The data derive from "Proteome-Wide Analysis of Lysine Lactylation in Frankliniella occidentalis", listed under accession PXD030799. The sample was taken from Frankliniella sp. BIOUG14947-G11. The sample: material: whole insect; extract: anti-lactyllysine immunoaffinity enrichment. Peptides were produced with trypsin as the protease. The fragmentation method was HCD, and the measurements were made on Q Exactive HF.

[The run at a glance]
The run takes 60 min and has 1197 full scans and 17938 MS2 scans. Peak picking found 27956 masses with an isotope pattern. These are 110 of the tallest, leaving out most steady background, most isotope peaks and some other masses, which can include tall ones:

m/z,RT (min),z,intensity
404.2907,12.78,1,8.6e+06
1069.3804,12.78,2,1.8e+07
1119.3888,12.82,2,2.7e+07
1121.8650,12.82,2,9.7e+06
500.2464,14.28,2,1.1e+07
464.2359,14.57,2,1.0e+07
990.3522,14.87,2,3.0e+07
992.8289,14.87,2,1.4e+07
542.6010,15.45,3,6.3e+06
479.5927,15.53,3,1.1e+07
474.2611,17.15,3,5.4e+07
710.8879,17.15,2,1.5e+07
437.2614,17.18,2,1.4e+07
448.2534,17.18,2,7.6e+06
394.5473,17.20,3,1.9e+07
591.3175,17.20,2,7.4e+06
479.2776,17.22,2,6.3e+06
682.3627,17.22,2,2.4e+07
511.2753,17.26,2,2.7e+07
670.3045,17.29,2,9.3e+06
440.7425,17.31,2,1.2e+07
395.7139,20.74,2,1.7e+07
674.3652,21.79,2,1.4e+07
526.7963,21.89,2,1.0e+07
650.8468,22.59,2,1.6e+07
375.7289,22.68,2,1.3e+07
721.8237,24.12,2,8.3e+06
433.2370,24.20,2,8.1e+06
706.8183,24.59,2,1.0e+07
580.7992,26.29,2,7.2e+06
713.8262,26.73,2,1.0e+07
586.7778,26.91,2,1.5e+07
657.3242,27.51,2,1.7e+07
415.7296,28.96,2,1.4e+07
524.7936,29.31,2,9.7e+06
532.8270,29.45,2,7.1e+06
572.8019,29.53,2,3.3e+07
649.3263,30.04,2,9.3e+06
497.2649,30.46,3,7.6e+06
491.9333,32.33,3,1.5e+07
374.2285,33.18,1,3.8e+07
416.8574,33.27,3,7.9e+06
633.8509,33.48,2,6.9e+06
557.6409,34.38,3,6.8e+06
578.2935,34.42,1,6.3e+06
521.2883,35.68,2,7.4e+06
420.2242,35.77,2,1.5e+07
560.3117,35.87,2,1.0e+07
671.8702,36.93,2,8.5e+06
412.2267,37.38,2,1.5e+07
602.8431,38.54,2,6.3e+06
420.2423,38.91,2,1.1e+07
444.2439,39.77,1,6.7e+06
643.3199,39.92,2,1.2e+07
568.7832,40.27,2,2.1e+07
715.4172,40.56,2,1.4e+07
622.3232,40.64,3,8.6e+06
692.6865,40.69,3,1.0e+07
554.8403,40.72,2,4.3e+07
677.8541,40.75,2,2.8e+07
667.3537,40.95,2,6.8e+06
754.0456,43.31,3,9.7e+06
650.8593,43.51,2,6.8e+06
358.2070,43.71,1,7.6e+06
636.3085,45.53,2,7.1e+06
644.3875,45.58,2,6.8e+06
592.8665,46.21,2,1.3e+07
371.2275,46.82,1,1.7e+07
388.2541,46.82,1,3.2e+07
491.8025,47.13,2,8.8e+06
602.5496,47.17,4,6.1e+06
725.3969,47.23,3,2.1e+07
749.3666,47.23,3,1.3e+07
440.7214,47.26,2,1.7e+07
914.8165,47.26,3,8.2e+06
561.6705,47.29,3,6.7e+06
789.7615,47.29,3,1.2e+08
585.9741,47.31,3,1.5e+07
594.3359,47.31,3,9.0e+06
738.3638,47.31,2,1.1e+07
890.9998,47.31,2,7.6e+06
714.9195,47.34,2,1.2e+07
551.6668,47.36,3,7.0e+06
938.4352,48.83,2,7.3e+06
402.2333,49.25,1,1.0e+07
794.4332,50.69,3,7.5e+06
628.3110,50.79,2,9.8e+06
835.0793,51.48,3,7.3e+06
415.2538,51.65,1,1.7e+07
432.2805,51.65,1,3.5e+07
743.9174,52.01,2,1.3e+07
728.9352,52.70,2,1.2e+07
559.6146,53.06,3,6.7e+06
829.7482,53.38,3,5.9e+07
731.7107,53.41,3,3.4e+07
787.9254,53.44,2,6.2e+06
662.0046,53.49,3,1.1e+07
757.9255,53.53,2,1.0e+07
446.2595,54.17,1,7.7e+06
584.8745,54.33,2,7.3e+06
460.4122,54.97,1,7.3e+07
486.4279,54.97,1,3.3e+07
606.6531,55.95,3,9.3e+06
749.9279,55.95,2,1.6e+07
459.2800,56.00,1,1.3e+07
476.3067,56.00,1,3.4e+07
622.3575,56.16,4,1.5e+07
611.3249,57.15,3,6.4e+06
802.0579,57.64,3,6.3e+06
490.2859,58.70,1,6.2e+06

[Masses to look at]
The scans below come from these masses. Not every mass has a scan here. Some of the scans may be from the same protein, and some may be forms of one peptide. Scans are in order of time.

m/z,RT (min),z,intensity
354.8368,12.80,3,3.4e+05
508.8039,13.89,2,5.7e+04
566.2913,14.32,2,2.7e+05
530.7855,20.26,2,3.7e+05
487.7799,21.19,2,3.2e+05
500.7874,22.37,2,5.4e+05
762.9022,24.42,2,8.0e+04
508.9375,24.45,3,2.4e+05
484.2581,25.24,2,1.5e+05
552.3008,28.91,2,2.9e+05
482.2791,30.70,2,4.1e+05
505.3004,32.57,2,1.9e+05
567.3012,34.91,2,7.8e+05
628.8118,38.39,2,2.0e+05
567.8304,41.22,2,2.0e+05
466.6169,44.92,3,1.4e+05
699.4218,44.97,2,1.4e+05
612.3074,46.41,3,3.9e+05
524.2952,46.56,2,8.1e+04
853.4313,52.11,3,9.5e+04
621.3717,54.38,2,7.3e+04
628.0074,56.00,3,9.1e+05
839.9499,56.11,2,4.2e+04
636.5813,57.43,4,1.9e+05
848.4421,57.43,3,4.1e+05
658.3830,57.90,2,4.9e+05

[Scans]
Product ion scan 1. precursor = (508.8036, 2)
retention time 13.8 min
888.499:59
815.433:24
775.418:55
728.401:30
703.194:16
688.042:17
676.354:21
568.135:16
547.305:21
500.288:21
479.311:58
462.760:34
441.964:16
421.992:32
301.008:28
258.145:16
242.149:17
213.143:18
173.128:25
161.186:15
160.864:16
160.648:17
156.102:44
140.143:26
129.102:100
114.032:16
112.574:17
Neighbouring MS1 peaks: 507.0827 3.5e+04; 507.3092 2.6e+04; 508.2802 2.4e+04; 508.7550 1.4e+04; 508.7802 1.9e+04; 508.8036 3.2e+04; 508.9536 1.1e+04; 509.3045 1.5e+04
Suggested sequence: KLVEK(lac)AEK, probability 80%; or KLVEKAEK(lac), probability 5%
Localization is not certain.
Ions assigned, assuming the first:
129.102 y_1-H2O
258.145 y_2-H2O
500.288 prec-NH3(2+)
547.305 y_4
676.354 y_5
775.418 y_6
888.499 y_7

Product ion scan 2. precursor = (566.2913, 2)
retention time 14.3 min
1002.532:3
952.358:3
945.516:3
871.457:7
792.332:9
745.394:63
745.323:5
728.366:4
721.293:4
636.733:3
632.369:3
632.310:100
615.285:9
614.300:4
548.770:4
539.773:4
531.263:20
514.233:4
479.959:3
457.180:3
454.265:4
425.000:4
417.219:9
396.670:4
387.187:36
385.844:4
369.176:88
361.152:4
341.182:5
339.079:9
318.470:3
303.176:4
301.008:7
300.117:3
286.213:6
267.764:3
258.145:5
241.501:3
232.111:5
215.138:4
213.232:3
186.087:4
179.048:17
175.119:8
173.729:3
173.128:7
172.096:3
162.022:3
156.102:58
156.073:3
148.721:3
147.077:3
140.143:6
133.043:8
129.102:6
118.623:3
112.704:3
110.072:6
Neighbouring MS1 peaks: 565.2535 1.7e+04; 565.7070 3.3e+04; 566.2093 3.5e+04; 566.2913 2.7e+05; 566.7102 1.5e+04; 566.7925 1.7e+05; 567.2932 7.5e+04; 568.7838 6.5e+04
Suggested sequence: EGK(lac)ITNNQR, probability 90%
Ions assigned:
175.119 y_1
215.138 internal IT
258.145 internal GK(lac)
303.176 y_2
369.176 b_3-H2O
387.187 b_3
417.219 y_3
514.233 y_4-NH3
531.263 y_4
614.300 y_5-H2O
615.285 y_5-NH3
632.310 y_5
728.366 y_6-NH3
745.394 y_6
945.516 y_7
1002.532 y_8

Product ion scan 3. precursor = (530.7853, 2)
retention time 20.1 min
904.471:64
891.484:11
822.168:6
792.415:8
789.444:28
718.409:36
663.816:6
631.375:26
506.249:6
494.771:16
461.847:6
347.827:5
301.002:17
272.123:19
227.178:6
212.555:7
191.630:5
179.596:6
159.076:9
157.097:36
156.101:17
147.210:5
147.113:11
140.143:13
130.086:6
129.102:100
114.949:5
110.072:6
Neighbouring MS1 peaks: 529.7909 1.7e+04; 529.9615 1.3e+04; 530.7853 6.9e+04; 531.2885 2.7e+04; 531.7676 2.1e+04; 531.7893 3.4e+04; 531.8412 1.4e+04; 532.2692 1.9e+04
Suggested sequence: GVDASGNK(lac)IK, probability 85%
Ions assigned:
129.102 a_2
130.086 y_1-NH3
147.113 y_1
157.097 b_2
159.076 internal AS
272.123 b_3
631.375 y_5
718.409 y_6
789.444 y_7
904.471 y_8

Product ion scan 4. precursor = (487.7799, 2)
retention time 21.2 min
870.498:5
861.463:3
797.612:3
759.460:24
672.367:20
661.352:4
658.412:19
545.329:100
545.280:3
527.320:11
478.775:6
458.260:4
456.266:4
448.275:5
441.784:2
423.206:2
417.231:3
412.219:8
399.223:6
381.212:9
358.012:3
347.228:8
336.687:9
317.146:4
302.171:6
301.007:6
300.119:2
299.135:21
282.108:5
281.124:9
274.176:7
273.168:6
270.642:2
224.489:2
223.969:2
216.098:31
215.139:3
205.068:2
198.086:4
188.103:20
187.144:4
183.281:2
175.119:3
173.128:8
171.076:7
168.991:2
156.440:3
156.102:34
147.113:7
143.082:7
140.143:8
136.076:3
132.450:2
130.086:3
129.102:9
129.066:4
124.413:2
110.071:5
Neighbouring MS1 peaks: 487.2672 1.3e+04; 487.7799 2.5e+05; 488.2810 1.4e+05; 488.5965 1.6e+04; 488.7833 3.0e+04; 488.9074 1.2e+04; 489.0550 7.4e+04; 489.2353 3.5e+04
Suggested sequence: NTTIPTK(lac)K, probability 90%
Ions assigned:
129.102 y_1-H2O
130.086 y_1-NH3
147.113 y_1
187.144 internal TI-CO
188.103 a_2
198.086 b_2-H2O
215.139 internal TI
216.098 b_2
273.168 y_4(2+)
274.176 internal TK(lac)-CO
299.135 b_3-H2O
300.119 b_3-NH3
302.171 internal TK(lac)
317.146 b_3
347.228 y_2
381.212 internal PTK(lac)-H2O
399.223 internal PTK(lac)
412.219 b_4-H2O
448.275 y_3
478.775 prec-H2O(2+)
527.320 y_4-H2O
545.329 y_4
658.412 y_5
759.460 y_6

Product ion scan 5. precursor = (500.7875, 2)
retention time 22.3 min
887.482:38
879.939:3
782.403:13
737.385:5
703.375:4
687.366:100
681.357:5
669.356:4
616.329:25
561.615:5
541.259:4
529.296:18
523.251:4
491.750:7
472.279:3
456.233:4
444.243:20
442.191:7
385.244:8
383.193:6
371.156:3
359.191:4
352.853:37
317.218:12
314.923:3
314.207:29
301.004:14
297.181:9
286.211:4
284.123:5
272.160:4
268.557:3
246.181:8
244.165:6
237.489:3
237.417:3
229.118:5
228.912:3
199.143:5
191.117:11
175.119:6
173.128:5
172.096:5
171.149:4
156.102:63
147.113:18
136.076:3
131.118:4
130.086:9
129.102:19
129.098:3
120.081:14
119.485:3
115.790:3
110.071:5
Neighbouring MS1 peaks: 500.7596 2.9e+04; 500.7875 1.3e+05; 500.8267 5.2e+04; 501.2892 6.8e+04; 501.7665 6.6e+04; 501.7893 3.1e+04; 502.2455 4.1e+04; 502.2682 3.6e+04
Suggested sequence: IK(lac)ASPDAVK, probability 90%
Ions assigned:
129.102 y_1-H2O
130.086 y_1-NH3
147.113 y_1
244.165 internal K(lac)A-CO
246.181 y_2
272.160 internal K(lac)A
284.123 internal PDA
286.211 a_2
297.181 b_2-NH3
314.207 b_2
317.218 y_3
359.191 internal K(lac)AS
371.156 internal ASPD
383.193 internal PDAV
385.244 b_3
444.243 y_8(2+)
472.279 b_4
529.296 y_5
616.329 y_6
669.356 y_7-H2O
687.366 y_7
737.385 b_7-H2O
887.482 y_8

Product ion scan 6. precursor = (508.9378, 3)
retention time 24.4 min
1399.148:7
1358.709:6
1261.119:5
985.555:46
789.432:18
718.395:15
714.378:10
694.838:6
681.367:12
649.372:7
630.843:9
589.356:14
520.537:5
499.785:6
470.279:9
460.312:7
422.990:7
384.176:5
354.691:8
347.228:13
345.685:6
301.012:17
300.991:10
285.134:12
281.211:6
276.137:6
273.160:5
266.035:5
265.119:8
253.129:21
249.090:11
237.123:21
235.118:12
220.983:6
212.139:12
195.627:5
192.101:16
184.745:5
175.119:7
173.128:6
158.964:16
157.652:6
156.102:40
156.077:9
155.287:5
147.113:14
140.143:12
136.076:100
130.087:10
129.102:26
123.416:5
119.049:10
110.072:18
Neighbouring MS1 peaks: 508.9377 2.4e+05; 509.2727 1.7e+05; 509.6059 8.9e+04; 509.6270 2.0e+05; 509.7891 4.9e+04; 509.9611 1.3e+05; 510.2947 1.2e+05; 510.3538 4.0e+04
Suggested sequence: YTM(ox)KPVAEELK(lac)K, probability 90%
Ions assigned:
129.102 y_1-H2O
130.087 y_1-NH3
136.076 imm Y
147.113 y_1
237.123 a_2
249.090 internal TM(ox)
265.119 b_2
276.137 internal M(ox)K
347.228 y_2
460.312 y_3
589.356 y_4
630.843 y_10(2+)
649.372 y_11-CH4SO(2+)
681.367 y_11(2+)
718.395 y_5
789.432 y_6
985.555 y_8

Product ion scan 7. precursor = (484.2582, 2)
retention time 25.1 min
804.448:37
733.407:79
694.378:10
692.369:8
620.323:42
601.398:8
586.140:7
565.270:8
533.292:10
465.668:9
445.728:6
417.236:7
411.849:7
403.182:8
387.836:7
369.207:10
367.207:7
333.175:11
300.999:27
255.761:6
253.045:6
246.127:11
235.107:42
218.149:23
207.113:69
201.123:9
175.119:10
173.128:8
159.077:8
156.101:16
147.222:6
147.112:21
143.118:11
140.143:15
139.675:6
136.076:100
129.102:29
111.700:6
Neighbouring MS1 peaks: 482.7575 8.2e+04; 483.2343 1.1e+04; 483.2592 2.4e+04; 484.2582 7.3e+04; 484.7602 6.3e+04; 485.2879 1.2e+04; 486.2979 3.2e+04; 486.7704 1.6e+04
Suggested sequence: YALSK(lac)DAK, probability 90%
Ions assigned:
129.102 y_1-H2O
136.076 imm Y
147.112 y_1
201.123 y_2-NH3
207.113 a_2
218.149 y_2
235.107 b_2
333.175 y_3
367.207 y_6(2+)
403.182 internal SK(lac)D
533.292 y_4
620.323 y_5
733.407 y_6
804.448 y_7

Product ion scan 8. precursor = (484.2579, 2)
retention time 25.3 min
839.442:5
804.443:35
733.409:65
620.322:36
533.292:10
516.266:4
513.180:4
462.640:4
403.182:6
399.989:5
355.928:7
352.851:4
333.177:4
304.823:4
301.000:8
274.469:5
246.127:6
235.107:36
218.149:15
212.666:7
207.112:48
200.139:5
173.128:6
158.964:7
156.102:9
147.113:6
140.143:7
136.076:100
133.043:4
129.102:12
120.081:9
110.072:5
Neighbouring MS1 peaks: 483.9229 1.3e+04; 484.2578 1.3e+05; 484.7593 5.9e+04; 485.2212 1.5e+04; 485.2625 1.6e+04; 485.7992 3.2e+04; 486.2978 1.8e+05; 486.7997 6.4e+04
The same precursor as scan 7 and at about the same time. Shared peaks include scan 7's b_2, y_1, y_2, y_3, y_4, y_5, y_6 and y_7.
Suggested sequence: YALSK(lac)DAK, probability 90%
Ions assigned:
129.102 y_1-H2O
136.076 imm Y
147.113 y_1
200.139 y_2-H2O
207.112 a_2
218.149 y_2
235.107 b_2
333.177 y_3
403.182 internal SK(lac)D
516.266 y_4-NH3
533.292 y_4
620.322 y_5
733.409 y_6
804.443 y_7

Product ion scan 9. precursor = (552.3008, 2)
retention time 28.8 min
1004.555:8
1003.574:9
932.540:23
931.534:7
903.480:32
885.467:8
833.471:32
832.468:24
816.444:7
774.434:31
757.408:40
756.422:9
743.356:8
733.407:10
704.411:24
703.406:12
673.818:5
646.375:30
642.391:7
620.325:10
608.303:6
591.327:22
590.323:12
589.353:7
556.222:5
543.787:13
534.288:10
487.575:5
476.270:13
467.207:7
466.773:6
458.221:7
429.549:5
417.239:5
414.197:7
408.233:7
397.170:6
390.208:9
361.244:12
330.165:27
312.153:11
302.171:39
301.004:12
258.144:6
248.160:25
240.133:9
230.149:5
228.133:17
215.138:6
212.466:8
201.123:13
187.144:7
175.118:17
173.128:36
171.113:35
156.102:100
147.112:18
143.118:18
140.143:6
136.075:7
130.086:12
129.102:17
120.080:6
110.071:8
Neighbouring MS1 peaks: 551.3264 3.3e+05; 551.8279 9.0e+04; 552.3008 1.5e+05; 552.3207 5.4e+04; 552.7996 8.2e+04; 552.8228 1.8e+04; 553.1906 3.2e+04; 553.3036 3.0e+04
Suggested sequence: K(lac)EQGLDITK, probability 90%
Ions assigned:
129.102 y_1-H2O
130.086 y_1-NH3
147.112 y_1
173.128 a_1
230.149 y_2-H2O
248.160 y_2
302.171 a_2
312.153 b_2-H2O
330.165 b_2
361.244 y_3
414.197 internal QGLD
458.221 b_3
476.270 y_4
543.787 prec-NH3(2+)
589.353 y_5
646.375 y_6
743.356 b_6
756.422 y_7-H2O
757.408 y_7-NH3
774.434 y_7
885.467 y_8-H2O
903.480 y_8

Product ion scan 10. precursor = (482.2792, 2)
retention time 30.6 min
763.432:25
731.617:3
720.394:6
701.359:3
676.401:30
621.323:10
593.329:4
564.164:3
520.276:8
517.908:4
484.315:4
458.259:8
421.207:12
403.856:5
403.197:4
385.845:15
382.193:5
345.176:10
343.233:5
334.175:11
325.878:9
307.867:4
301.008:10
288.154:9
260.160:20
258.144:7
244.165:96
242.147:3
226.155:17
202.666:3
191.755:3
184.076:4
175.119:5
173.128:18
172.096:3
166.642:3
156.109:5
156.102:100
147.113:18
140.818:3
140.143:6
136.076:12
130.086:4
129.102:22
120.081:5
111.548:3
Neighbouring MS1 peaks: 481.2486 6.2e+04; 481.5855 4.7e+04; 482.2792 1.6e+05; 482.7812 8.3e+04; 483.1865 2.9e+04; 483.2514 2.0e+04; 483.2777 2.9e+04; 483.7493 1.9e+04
Suggested sequence: K(lac)SGLYVPK, probability 90%
Ions assigned:
129.102 y_1-H2O
130.086 y_1-NH3
136.076 imm Y
147.113 y_1
173.128 a_1
226.155 y_2-H2O
244.165 y_2
258.144 internal SGL
260.160 a_2
288.154 b_2
334.175 internal GLY
343.233 y_3
345.176 b_3
421.207 internal SGLY
458.259 b_4
593.329 a_5
621.323 b_5
676.401 y_6
720.394 b_6
763.432 y_7

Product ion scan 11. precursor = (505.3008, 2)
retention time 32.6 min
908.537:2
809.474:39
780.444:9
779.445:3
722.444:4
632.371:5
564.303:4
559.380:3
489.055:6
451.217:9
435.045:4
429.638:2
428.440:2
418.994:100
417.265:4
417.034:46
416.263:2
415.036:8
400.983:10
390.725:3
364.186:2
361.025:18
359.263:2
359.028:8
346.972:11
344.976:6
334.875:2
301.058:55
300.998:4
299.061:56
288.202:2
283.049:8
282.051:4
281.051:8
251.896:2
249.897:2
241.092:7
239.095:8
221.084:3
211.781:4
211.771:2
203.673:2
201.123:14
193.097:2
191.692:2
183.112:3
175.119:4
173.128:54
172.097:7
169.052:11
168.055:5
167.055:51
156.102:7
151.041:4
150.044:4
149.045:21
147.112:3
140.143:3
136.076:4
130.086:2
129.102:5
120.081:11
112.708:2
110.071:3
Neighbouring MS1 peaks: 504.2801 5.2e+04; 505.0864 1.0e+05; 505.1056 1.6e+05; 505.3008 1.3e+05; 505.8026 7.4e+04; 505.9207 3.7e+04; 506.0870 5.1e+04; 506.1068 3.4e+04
Suggested sequence: TVSYK(lac)IVK, probability 75%
Ions assigned:
129.102 y_1-H2O
130.086 y_1-NH3
136.076 imm Y
147.112 y_1
173.128 a_2
183.112 b_2-H2O
201.123 b_2
359.263 y_3
451.217 b_4
559.380 y_4
722.444 y_5
809.474 y_6
908.537 y_7

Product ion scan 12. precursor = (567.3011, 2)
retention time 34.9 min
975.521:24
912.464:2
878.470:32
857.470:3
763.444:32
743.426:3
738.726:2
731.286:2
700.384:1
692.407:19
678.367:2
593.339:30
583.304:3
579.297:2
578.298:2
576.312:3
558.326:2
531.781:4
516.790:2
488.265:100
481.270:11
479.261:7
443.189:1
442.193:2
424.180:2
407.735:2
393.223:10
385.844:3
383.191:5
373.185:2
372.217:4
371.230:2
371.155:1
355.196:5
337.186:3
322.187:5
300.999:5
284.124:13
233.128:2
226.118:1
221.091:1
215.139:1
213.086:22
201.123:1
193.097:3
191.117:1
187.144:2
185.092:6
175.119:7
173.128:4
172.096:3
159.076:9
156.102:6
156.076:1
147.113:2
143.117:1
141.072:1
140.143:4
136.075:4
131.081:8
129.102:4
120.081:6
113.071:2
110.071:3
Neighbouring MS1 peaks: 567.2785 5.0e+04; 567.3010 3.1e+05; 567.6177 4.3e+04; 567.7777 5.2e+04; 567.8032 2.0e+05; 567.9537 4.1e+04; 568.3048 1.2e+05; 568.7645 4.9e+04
Suggested sequence: ASPDAVK(lac)AFR, probability 90%
Ions assigned:
120.081 imm F
131.081 a_2
159.076 b_2
175.119 y_1
185.092 internal SP
213.086 internal PD
284.124 internal PDA
322.187 y_2
371.155 b_4
371.230 internal AVK(lac)
383.191 internal PDAV
393.223 y_3
424.180 b_5-H2O
442.193 b_5
479.261 y_8-H2O(2+)
488.265 y_8(2+)
531.781 y_9(2+)
576.312 y_4-NH3
583.304 internal PDAVK(lac)
593.339 y_4
692.407 y_5
763.444 y_6
878.470 y_7
975.521 y_8

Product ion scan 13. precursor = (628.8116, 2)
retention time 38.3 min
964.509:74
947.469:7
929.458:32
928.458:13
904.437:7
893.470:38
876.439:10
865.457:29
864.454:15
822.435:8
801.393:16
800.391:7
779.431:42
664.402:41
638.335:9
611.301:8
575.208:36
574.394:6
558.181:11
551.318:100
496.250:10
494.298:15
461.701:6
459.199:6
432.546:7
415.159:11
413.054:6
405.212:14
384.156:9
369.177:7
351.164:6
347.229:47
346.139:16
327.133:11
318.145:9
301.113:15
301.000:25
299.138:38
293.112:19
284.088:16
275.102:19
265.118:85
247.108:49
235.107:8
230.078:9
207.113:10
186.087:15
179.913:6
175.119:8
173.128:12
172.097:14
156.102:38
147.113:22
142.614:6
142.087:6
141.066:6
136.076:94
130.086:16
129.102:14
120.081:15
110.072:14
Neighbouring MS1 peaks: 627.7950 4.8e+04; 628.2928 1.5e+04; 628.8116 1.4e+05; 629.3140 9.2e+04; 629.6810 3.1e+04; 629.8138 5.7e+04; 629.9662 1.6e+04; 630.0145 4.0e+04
Suggested sequence: EYANDIGFK(lac)K, probability 90%
Ions assigned:
120.081 imm F
129.102 y_1-H2O
130.086 y_1-NH3
136.076 imm Y
147.113 y_1
186.087 internal AN
207.113 internal YA-CO
230.078 internal ND
235.107 internal YA
265.118 a_2
275.102 b_2-H2O
293.112 b_2
301.113 internal AND
346.139 b_3-H2O
347.229 y_2
405.212 internal GFK(lac)
494.298 y_3
551.318 y_4
575.208 b_5-H2O
664.402 y_5
779.431 y_6
876.439 y_7-NH3
893.470 y_7
964.509 y_8

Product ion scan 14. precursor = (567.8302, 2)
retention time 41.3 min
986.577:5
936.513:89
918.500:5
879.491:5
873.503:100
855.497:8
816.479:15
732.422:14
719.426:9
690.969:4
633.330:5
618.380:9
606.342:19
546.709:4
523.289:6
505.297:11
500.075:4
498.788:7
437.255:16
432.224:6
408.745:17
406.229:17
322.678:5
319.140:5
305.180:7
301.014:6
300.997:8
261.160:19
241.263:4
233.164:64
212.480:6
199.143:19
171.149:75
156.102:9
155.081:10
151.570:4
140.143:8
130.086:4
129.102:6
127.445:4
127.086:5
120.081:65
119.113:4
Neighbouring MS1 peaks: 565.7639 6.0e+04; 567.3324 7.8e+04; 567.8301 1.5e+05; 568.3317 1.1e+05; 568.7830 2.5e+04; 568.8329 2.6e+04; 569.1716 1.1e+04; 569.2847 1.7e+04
Suggested sequence: VVGFNIK(lac)TGK, probability 90%
Ions assigned:
120.081 imm F
129.102 y_1-H2O
130.086 y_1-NH3
171.149 a_2
199.143 b_2
305.180 y_3
319.140 internal GFN
432.224 internal GFNI
505.297 y_4
618.380 y_5
732.422 y_6
879.491 y_7
918.500 y_8-H2O
936.513 y_8

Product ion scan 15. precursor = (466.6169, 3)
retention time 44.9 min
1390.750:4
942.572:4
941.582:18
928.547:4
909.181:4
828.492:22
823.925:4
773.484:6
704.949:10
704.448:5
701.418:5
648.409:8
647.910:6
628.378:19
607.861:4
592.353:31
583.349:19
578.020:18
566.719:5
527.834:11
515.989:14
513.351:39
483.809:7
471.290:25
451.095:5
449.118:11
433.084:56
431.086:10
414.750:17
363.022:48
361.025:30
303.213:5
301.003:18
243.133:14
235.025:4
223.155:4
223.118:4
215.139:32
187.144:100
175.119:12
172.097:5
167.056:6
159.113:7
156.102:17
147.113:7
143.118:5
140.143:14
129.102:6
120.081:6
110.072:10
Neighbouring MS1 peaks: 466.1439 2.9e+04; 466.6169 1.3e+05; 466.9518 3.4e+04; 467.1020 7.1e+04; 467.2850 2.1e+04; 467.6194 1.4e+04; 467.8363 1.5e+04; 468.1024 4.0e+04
Suggested sequence: TIELLK(lac)DPIKR, probability 90%
Ions assigned:
175.119 y_1
187.144 a_2
215.139 b_2
243.133 internal IE
303.213 y_2
414.750 y_6(2+)
471.290 y_7(2+)
513.351 y_4
527.834 y_8(2+)
583.349 y_9-H2O(2+)
592.353 y_9(2+)
628.378 y_5
828.492 y_6
941.582 y_7

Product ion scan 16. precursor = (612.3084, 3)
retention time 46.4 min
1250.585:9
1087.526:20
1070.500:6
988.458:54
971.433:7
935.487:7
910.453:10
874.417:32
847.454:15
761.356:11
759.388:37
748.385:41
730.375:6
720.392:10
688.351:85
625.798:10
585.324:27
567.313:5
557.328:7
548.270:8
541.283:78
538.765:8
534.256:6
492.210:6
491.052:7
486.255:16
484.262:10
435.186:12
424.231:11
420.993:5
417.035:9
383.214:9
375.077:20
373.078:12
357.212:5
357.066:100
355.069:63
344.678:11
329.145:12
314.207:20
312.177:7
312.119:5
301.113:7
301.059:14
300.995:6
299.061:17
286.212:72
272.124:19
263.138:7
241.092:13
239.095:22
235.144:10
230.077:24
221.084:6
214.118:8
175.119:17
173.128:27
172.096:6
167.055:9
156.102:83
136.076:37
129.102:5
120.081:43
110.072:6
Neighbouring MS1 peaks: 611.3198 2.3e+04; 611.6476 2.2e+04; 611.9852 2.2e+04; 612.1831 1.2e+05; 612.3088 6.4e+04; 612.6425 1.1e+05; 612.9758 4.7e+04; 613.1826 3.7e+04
Suggested sequence: K(lac)LGDVYVNDAFGTAHR, probability 55%
Ions assigned:
110.072 imm H
120.081 imm F
136.076 imm Y
173.128 a_1
175.119 y_1
214.118 internal VN
230.077 internal ND
235.144 internal VY-CO
263.138 internal VY
272.124 internal GDV
286.212 a_2
301.113 internal NDA
312.177 y_2
314.207 b_2
329.145 internal VND
344.678 y_6(2+)
383.214 y_3
424.231 b_7(2+)
435.186 internal GDVY
484.262 y_4
486.255 b_4
492.210 internal YVND
538.765 b_9(2+)
541.283 y_5
557.328 a_5
567.313 b_5-H2O
585.324 b_5
625.798 y_11(2+)
688.351 y_6
720.392 a_6
730.375 b_6-H2O
748.385 b_6
759.388 y_7
761.356 y_14(2+)
847.454 b_7
874.417 y_8
971.433 y_9-NH3
988.458 y_9
1070.500 y_10-NH3
1087.526 y_10
1250.585 y_11

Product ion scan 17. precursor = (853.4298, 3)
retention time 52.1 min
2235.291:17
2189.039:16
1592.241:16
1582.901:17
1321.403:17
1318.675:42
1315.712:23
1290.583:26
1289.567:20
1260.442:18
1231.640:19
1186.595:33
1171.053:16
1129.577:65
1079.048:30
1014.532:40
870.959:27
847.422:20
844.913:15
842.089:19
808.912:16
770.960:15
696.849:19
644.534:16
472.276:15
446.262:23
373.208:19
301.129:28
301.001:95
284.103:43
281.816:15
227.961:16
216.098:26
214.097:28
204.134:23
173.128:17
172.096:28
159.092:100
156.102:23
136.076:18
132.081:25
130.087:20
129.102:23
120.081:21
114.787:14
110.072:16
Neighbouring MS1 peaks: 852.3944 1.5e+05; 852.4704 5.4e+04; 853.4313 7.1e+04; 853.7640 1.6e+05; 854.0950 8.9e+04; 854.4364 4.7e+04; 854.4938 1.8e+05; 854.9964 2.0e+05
Suggested sequence: WNTESK(lac)VSHVSTGGGASLELLEGK, probability 40%
Ions assigned:
110.072 imm H
129.102 y_1-H2O
130.087 y_1-NH3
159.092 imm W
204.134 y_2
216.098 internal NT
284.103 b_2-NH3
301.129 b_2
446.262 y_4
847.422 prec-H2O(3+)
870.959 y_18(2+)
1014.532 y_20(2+)
1079.048 y_21(2+)
1129.577 y_22(2+)
1186.595 y_23(2+)
1231.640 y_13
1318.675 y_14

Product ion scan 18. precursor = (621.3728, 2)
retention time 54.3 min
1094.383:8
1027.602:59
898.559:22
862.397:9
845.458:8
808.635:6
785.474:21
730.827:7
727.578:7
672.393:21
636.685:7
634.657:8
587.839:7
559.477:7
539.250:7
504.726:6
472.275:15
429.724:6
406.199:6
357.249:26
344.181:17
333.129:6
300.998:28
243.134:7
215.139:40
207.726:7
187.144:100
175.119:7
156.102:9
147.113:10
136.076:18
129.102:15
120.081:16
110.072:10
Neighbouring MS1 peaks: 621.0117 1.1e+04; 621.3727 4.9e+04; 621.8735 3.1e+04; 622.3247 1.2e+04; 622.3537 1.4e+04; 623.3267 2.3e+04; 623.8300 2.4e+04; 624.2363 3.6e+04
Relative to scan 15, the neutral mass is about 156.10 Da lighter. Shared peaks include that scan's b_2. Moved by the same mass: scan 15's y_2 to 147.113 (y_1 here), y_4 to 357.249 (y_3 here), y_5 to 472.275 (y_4 here), y_6 to 672.393 (y_5 here), y_7 to 785.474 (y_6 here).
Suggested sequence: TIELLK(lac)DPIK, probability 90%
Ions assigned:
129.102 y_1-H2O
147.113 y_1
187.144 a_2
215.139 b_2
243.134 internal IE
344.181 b_3
357.249 y_3
472.275 y_4
672.393 y_5
785.474 y_6
898.559 y_7
1027.602 y_8

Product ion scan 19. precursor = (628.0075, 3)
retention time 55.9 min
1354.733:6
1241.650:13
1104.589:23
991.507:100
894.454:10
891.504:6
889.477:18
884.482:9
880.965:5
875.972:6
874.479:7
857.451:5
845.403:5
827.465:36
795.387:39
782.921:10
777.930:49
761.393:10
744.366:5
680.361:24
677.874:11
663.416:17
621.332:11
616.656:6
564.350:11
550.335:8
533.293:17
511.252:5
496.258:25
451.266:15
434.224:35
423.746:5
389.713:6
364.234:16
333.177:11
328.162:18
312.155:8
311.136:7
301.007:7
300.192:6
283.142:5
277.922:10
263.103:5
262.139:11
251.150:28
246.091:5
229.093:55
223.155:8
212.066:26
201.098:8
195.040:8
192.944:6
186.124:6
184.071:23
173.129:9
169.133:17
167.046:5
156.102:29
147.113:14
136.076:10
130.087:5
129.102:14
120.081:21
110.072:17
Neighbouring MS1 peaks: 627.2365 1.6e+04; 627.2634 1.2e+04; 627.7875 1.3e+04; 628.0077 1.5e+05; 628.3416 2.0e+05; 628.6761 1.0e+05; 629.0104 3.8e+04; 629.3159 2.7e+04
Suggested sequence: NNVK(lac)LHLPVDFVTADK, probability 90%
Ions assigned:
110.072 imm H
120.081 imm F
129.102 y_1-H2O
130.087 y_1-NH3
147.113 y_1
201.098 a_2
212.066 b_2-NH3
223.155 internal LH-CO
229.093 b_2
251.150 internal LH
262.139 y_2
263.103 internal DF
300.192 internal VK(lac)
311.136 b_3-NH3
312.155 internal PVD
328.162 b_3
333.177 y_3
364.234 internal LHL
389.713 b_6(2+)
434.224 y_4
451.266 internal K(lac)LH
496.258 y_9(2+)
511.252 b_4-NH3
533.293 y_5
550.335 internal VK(lac)LH
564.350 internal K(lac)LHL
621.332 y_11(2+)
677.874 y_12(2+)
680.361 y_6
761.393 b_6-NH3
777.930 y_13(2+)
795.387 y_7
827.465 y_14(2+)
874.479 b_7-NH3
875.972 y_15-NH3(2+)
884.482 y_15(2+)
891.504 b_7
894.454 y_8
991.507 y_9
1104.589 y_10
1241.650 y_11
1354.733 y_12

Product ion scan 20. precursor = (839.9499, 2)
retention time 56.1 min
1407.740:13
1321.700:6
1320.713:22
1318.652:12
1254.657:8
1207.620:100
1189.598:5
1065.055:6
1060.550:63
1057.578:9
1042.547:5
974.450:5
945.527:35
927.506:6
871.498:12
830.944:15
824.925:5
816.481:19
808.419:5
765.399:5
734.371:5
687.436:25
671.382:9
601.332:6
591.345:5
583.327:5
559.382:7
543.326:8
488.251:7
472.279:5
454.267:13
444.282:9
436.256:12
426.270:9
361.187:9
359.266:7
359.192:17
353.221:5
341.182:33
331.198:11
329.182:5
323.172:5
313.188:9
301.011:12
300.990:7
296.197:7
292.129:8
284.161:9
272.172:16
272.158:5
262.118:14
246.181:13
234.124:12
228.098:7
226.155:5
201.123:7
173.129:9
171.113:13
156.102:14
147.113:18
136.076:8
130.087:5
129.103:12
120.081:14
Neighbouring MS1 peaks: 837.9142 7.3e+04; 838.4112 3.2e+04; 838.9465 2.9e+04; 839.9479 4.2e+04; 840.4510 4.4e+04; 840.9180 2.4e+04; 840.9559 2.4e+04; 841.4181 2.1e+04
Suggested sequence: IGTSLFDEEGAK(lac)IVK, probability 90%
Ions assigned:
120.081 imm F
129.103 y_1-H2O
130.087 y_1-NH3
147.113 y_1
171.113 b_2
173.129 internal SL-CO
201.123 internal SL
246.181 y_2
272.158 b_3
329.182 internal GAK(lac)
331.198 a_4
341.182 b_4-H2O
359.192 b_4
359.266 y_3
444.282 a_5
454.267 b_5-H2O
472.279 b_5
559.382 y_4
601.332 b_6-H2O
687.436 y_6
734.371 b_7
816.481 y_7
830.944 prec-H2O(2+)
927.506 y_8-H2O
945.527 y_8
974.450 b_9-H2O
1042.547 y_9-H2O
1060.550 y_9
1189.598 y_10-H2O
1207.620 y_10
1320.713 y_11
1407.740 y_12

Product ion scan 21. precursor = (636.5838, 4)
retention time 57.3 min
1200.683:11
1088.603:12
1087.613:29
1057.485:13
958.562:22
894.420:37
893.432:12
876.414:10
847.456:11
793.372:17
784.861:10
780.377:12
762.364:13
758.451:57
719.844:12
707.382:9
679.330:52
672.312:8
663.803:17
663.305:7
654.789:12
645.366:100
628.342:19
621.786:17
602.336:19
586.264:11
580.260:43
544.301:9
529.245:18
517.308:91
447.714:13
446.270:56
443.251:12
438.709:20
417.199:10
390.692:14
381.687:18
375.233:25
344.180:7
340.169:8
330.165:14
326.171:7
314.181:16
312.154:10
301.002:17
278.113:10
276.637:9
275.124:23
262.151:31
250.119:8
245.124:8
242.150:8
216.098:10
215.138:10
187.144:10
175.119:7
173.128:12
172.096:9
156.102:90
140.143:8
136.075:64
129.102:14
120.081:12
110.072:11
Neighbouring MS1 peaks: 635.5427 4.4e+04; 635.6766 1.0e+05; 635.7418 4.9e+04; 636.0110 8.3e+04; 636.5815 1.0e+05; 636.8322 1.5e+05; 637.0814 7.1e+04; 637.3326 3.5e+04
Suggested sequence: HHAAYVTNYNATLEK(lac)LQAAISR, probability 90%
Ions assigned:
110.072 imm H
136.075 imm Y
175.119 y_1
187.144 internal TL-CO
215.138 internal TL
216.098 internal TN
242.150 internal LQ
245.124 y_2-NH3
250.119 internal NY-CO
262.151 y_2
275.124 b_2
278.113 internal NY
312.154 internal EK(lac)-H2O
314.181 y_6-H2O(2+)
326.171 internal TLE-H2O
330.165 internal EK(lac)
340.169 b_6(2+)
344.180 internal TLE
375.233 y_3
381.687 b_7-H2O(2+)
390.692 b_7(2+)
417.199 b_4
438.709 b_8-H2O(2+)
443.251 internal LEK(lac)
446.270 y_4
447.714 b_8(2+)
517.308 y_5
529.245 b_9(2+)
544.301 internal TLEK(lac)
580.260 b_5
586.264 b_10(2+)
621.786 b_11(2+)
628.342 y_6-NH3
645.366 y_6
663.305 b_12-H2O(2+)
663.803 b_12-NH3(2+)
672.312 b_12(2+)
679.330 b_6
719.844 b_13-H2O(2+)
758.451 y_7
762.364 b_7-H2O
780.377 b_7
784.861 b_14-NH3(2+)
793.372 b_14(2+)
876.414 b_8-H2O
893.432 b_15(2+)
894.420 b_8
958.562 y_8
1057.485 b_9
1087.613 y_9
1200.683 y_10

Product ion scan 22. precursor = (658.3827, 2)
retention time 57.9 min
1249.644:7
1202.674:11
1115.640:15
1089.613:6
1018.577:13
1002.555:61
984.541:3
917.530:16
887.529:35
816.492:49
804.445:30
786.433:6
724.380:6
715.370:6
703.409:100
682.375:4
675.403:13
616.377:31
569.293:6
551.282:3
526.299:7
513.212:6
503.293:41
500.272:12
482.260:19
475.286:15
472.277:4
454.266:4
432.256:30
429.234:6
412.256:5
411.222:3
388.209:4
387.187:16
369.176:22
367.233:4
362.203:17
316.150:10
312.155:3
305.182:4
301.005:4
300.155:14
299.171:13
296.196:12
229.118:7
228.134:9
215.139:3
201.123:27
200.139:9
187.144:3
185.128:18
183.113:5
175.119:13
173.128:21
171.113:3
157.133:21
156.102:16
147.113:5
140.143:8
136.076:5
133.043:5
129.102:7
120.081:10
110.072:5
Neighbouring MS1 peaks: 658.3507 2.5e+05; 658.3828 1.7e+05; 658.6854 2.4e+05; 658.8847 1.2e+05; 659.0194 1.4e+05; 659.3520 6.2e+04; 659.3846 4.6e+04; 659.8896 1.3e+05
Suggested sequence: LSIDALSLAGK(lac)R, probability 90%
Ions assigned:
157.133 internal AL-CO
173.128 a_2
175.119 y_1
183.113 b_2-H2O
185.128 internal AL
201.123 b_2
229.118 internal ID
296.196 b_3-H2O
300.155 internal IDA
316.150 internal SID
387.187 internal SIDA
411.222 b_4-H2O
429.234 b_4
432.256 y_3
472.277 a_5
482.260 b_5-H2O
500.272 b_5
503.293 y_4
616.377 y_5
682.375 b_7-H2O
703.409 y_6
816.492 y_7
887.529 y_8
984.541 y_9-H2O
1002.555 y_9
1115.640 y_10
1202.674 y_11

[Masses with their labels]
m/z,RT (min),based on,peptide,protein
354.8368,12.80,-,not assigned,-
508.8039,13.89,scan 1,KLVEK(lac)AEK (site uncertain),Phosphoglycerate kinase (A0A6J1T4L8)
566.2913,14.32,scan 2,EGK(lac)ITNNQR,Phosphoglycerate kinase (A0A6J1T4L8)
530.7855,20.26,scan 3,GVDASGNK(lac)IK,Phosphoglycerate kinase (A0A6J1T4L8)
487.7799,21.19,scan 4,NTTIPTK(lac)K,Heat shock 70 kDa protein cognate 5 (A0A6J1SSU2)
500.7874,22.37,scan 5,IK(lac)ASPDAVK,Phosphoglycerate kinase (A0A6J1T4L8)
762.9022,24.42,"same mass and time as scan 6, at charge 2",YTM(ox)KPVAEELK(lac)K,Phosphoglycerate kinase (A0A6J1T4L8)
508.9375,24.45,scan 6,YTM(ox)KPVAEELK(lac)K,Phosphoglycerate kinase (A0A6J1T4L8)
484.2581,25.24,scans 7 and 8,YALSK(lac)DAK,Phosphoglycerate kinase (A0A6J1T4L8)
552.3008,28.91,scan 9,K(lac)EQGLDITK,Heat shock 70 kDa protein cognate 5 (A0A6J1SSU2)
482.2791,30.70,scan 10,K(lac)SGLYVPK,Protein yellow (A0A9C6XV56)
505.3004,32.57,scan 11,TVSYK(lac)IVK (uncertain),"Heat shock 70 kDa protein cognate 5 (A0A6J1SSU2), if the peptide is right"
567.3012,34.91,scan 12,ASPDAVK(lac)AFR,Phosphoglycerate kinase (A0A6J1T4L8)
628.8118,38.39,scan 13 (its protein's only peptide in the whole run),EYANDIGFK(lac)K,Small ribosomal subunit protein uS14 (A0A6J1TFR3) (rests on one peptide)
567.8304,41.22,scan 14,VVGFNIK(lac)TGK,Protein yellow (A0A9C6XV56)
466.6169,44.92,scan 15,TIELLK(lac)DPIKR,Phosphoglycerate kinase (A0A6J1T4L8)
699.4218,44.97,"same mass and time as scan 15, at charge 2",TIELLK(lac)DPIKR,Phosphoglycerate kinase (A0A6J1T4L8)
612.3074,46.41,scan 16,K(lac)LGDVYVNDAFGTAHR (uncertain),"Phosphoglycerate kinase (A0A6J1T4L8), if the peptide is right"
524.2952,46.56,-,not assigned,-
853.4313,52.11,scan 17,WNTESK(lac)VSHVSTGGGASLELLEGK (only a guess),"Phosphoglycerate kinase (A0A6J1T4L8), if the peptide is right"
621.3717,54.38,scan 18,TIELLK(lac)DPIK,Phosphoglycerate kinase (A0A6J1T4L8)
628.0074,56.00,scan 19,NNVK(lac)LHLPVDFVTADK,Phosphoglycerate kinase (A0A6J1T4L8)
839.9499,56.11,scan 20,IGTSLFDEEGAK(lac)IVK,Phosphoglycerate kinase (A0A6J1T4L8)
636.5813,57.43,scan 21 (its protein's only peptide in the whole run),HHAAYVTNYNATLEK(lac)LQAAISR,Superoxide dismutase (A0A6J1SPH7) (rests on one peptide)
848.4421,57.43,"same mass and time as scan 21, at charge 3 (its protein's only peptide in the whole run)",HHAAYVTNYNATLEK(lac)LQAAISR,Superoxide dismutase (A0A6J1SPH7) (rests on one peptide)
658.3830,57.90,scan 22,LSIDALSLAGK(lac)R,Phosphoglycerate kinase (A0A6J1T4L8)

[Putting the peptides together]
- Scans 1, 2, 3, 5, 6, 7, 8, 12, 15, 18, 19, 20 and 22: 12 peptides of Phosphoglycerate kinase (LOC113211422, A0A6J1T4L8, Frankliniella occidentalis). These scans cover residues 6-17, 30-38, 48-55, 74-85, 130-149, 251-289 and 318-328 of its 415 residues. Scans 16 and 17 may belong here too.
- Scans 4 and 9: 2 peptides of Heat shock 70 kDa protein cognate 5 (LOC113210248, A0A6J1SSU2, Frankliniella occidentalis). These scans cover residues 291-299 and 460-467 of its 690 residues. Scan 11 may belong here too.
- Scans 10 and 14: 2 peptides of Protein yellow (LOC127751970, A0A9C6XV56, Frankliniella occidentalis). These scans cover residues 51-58 and 154-163 of its 376 residues.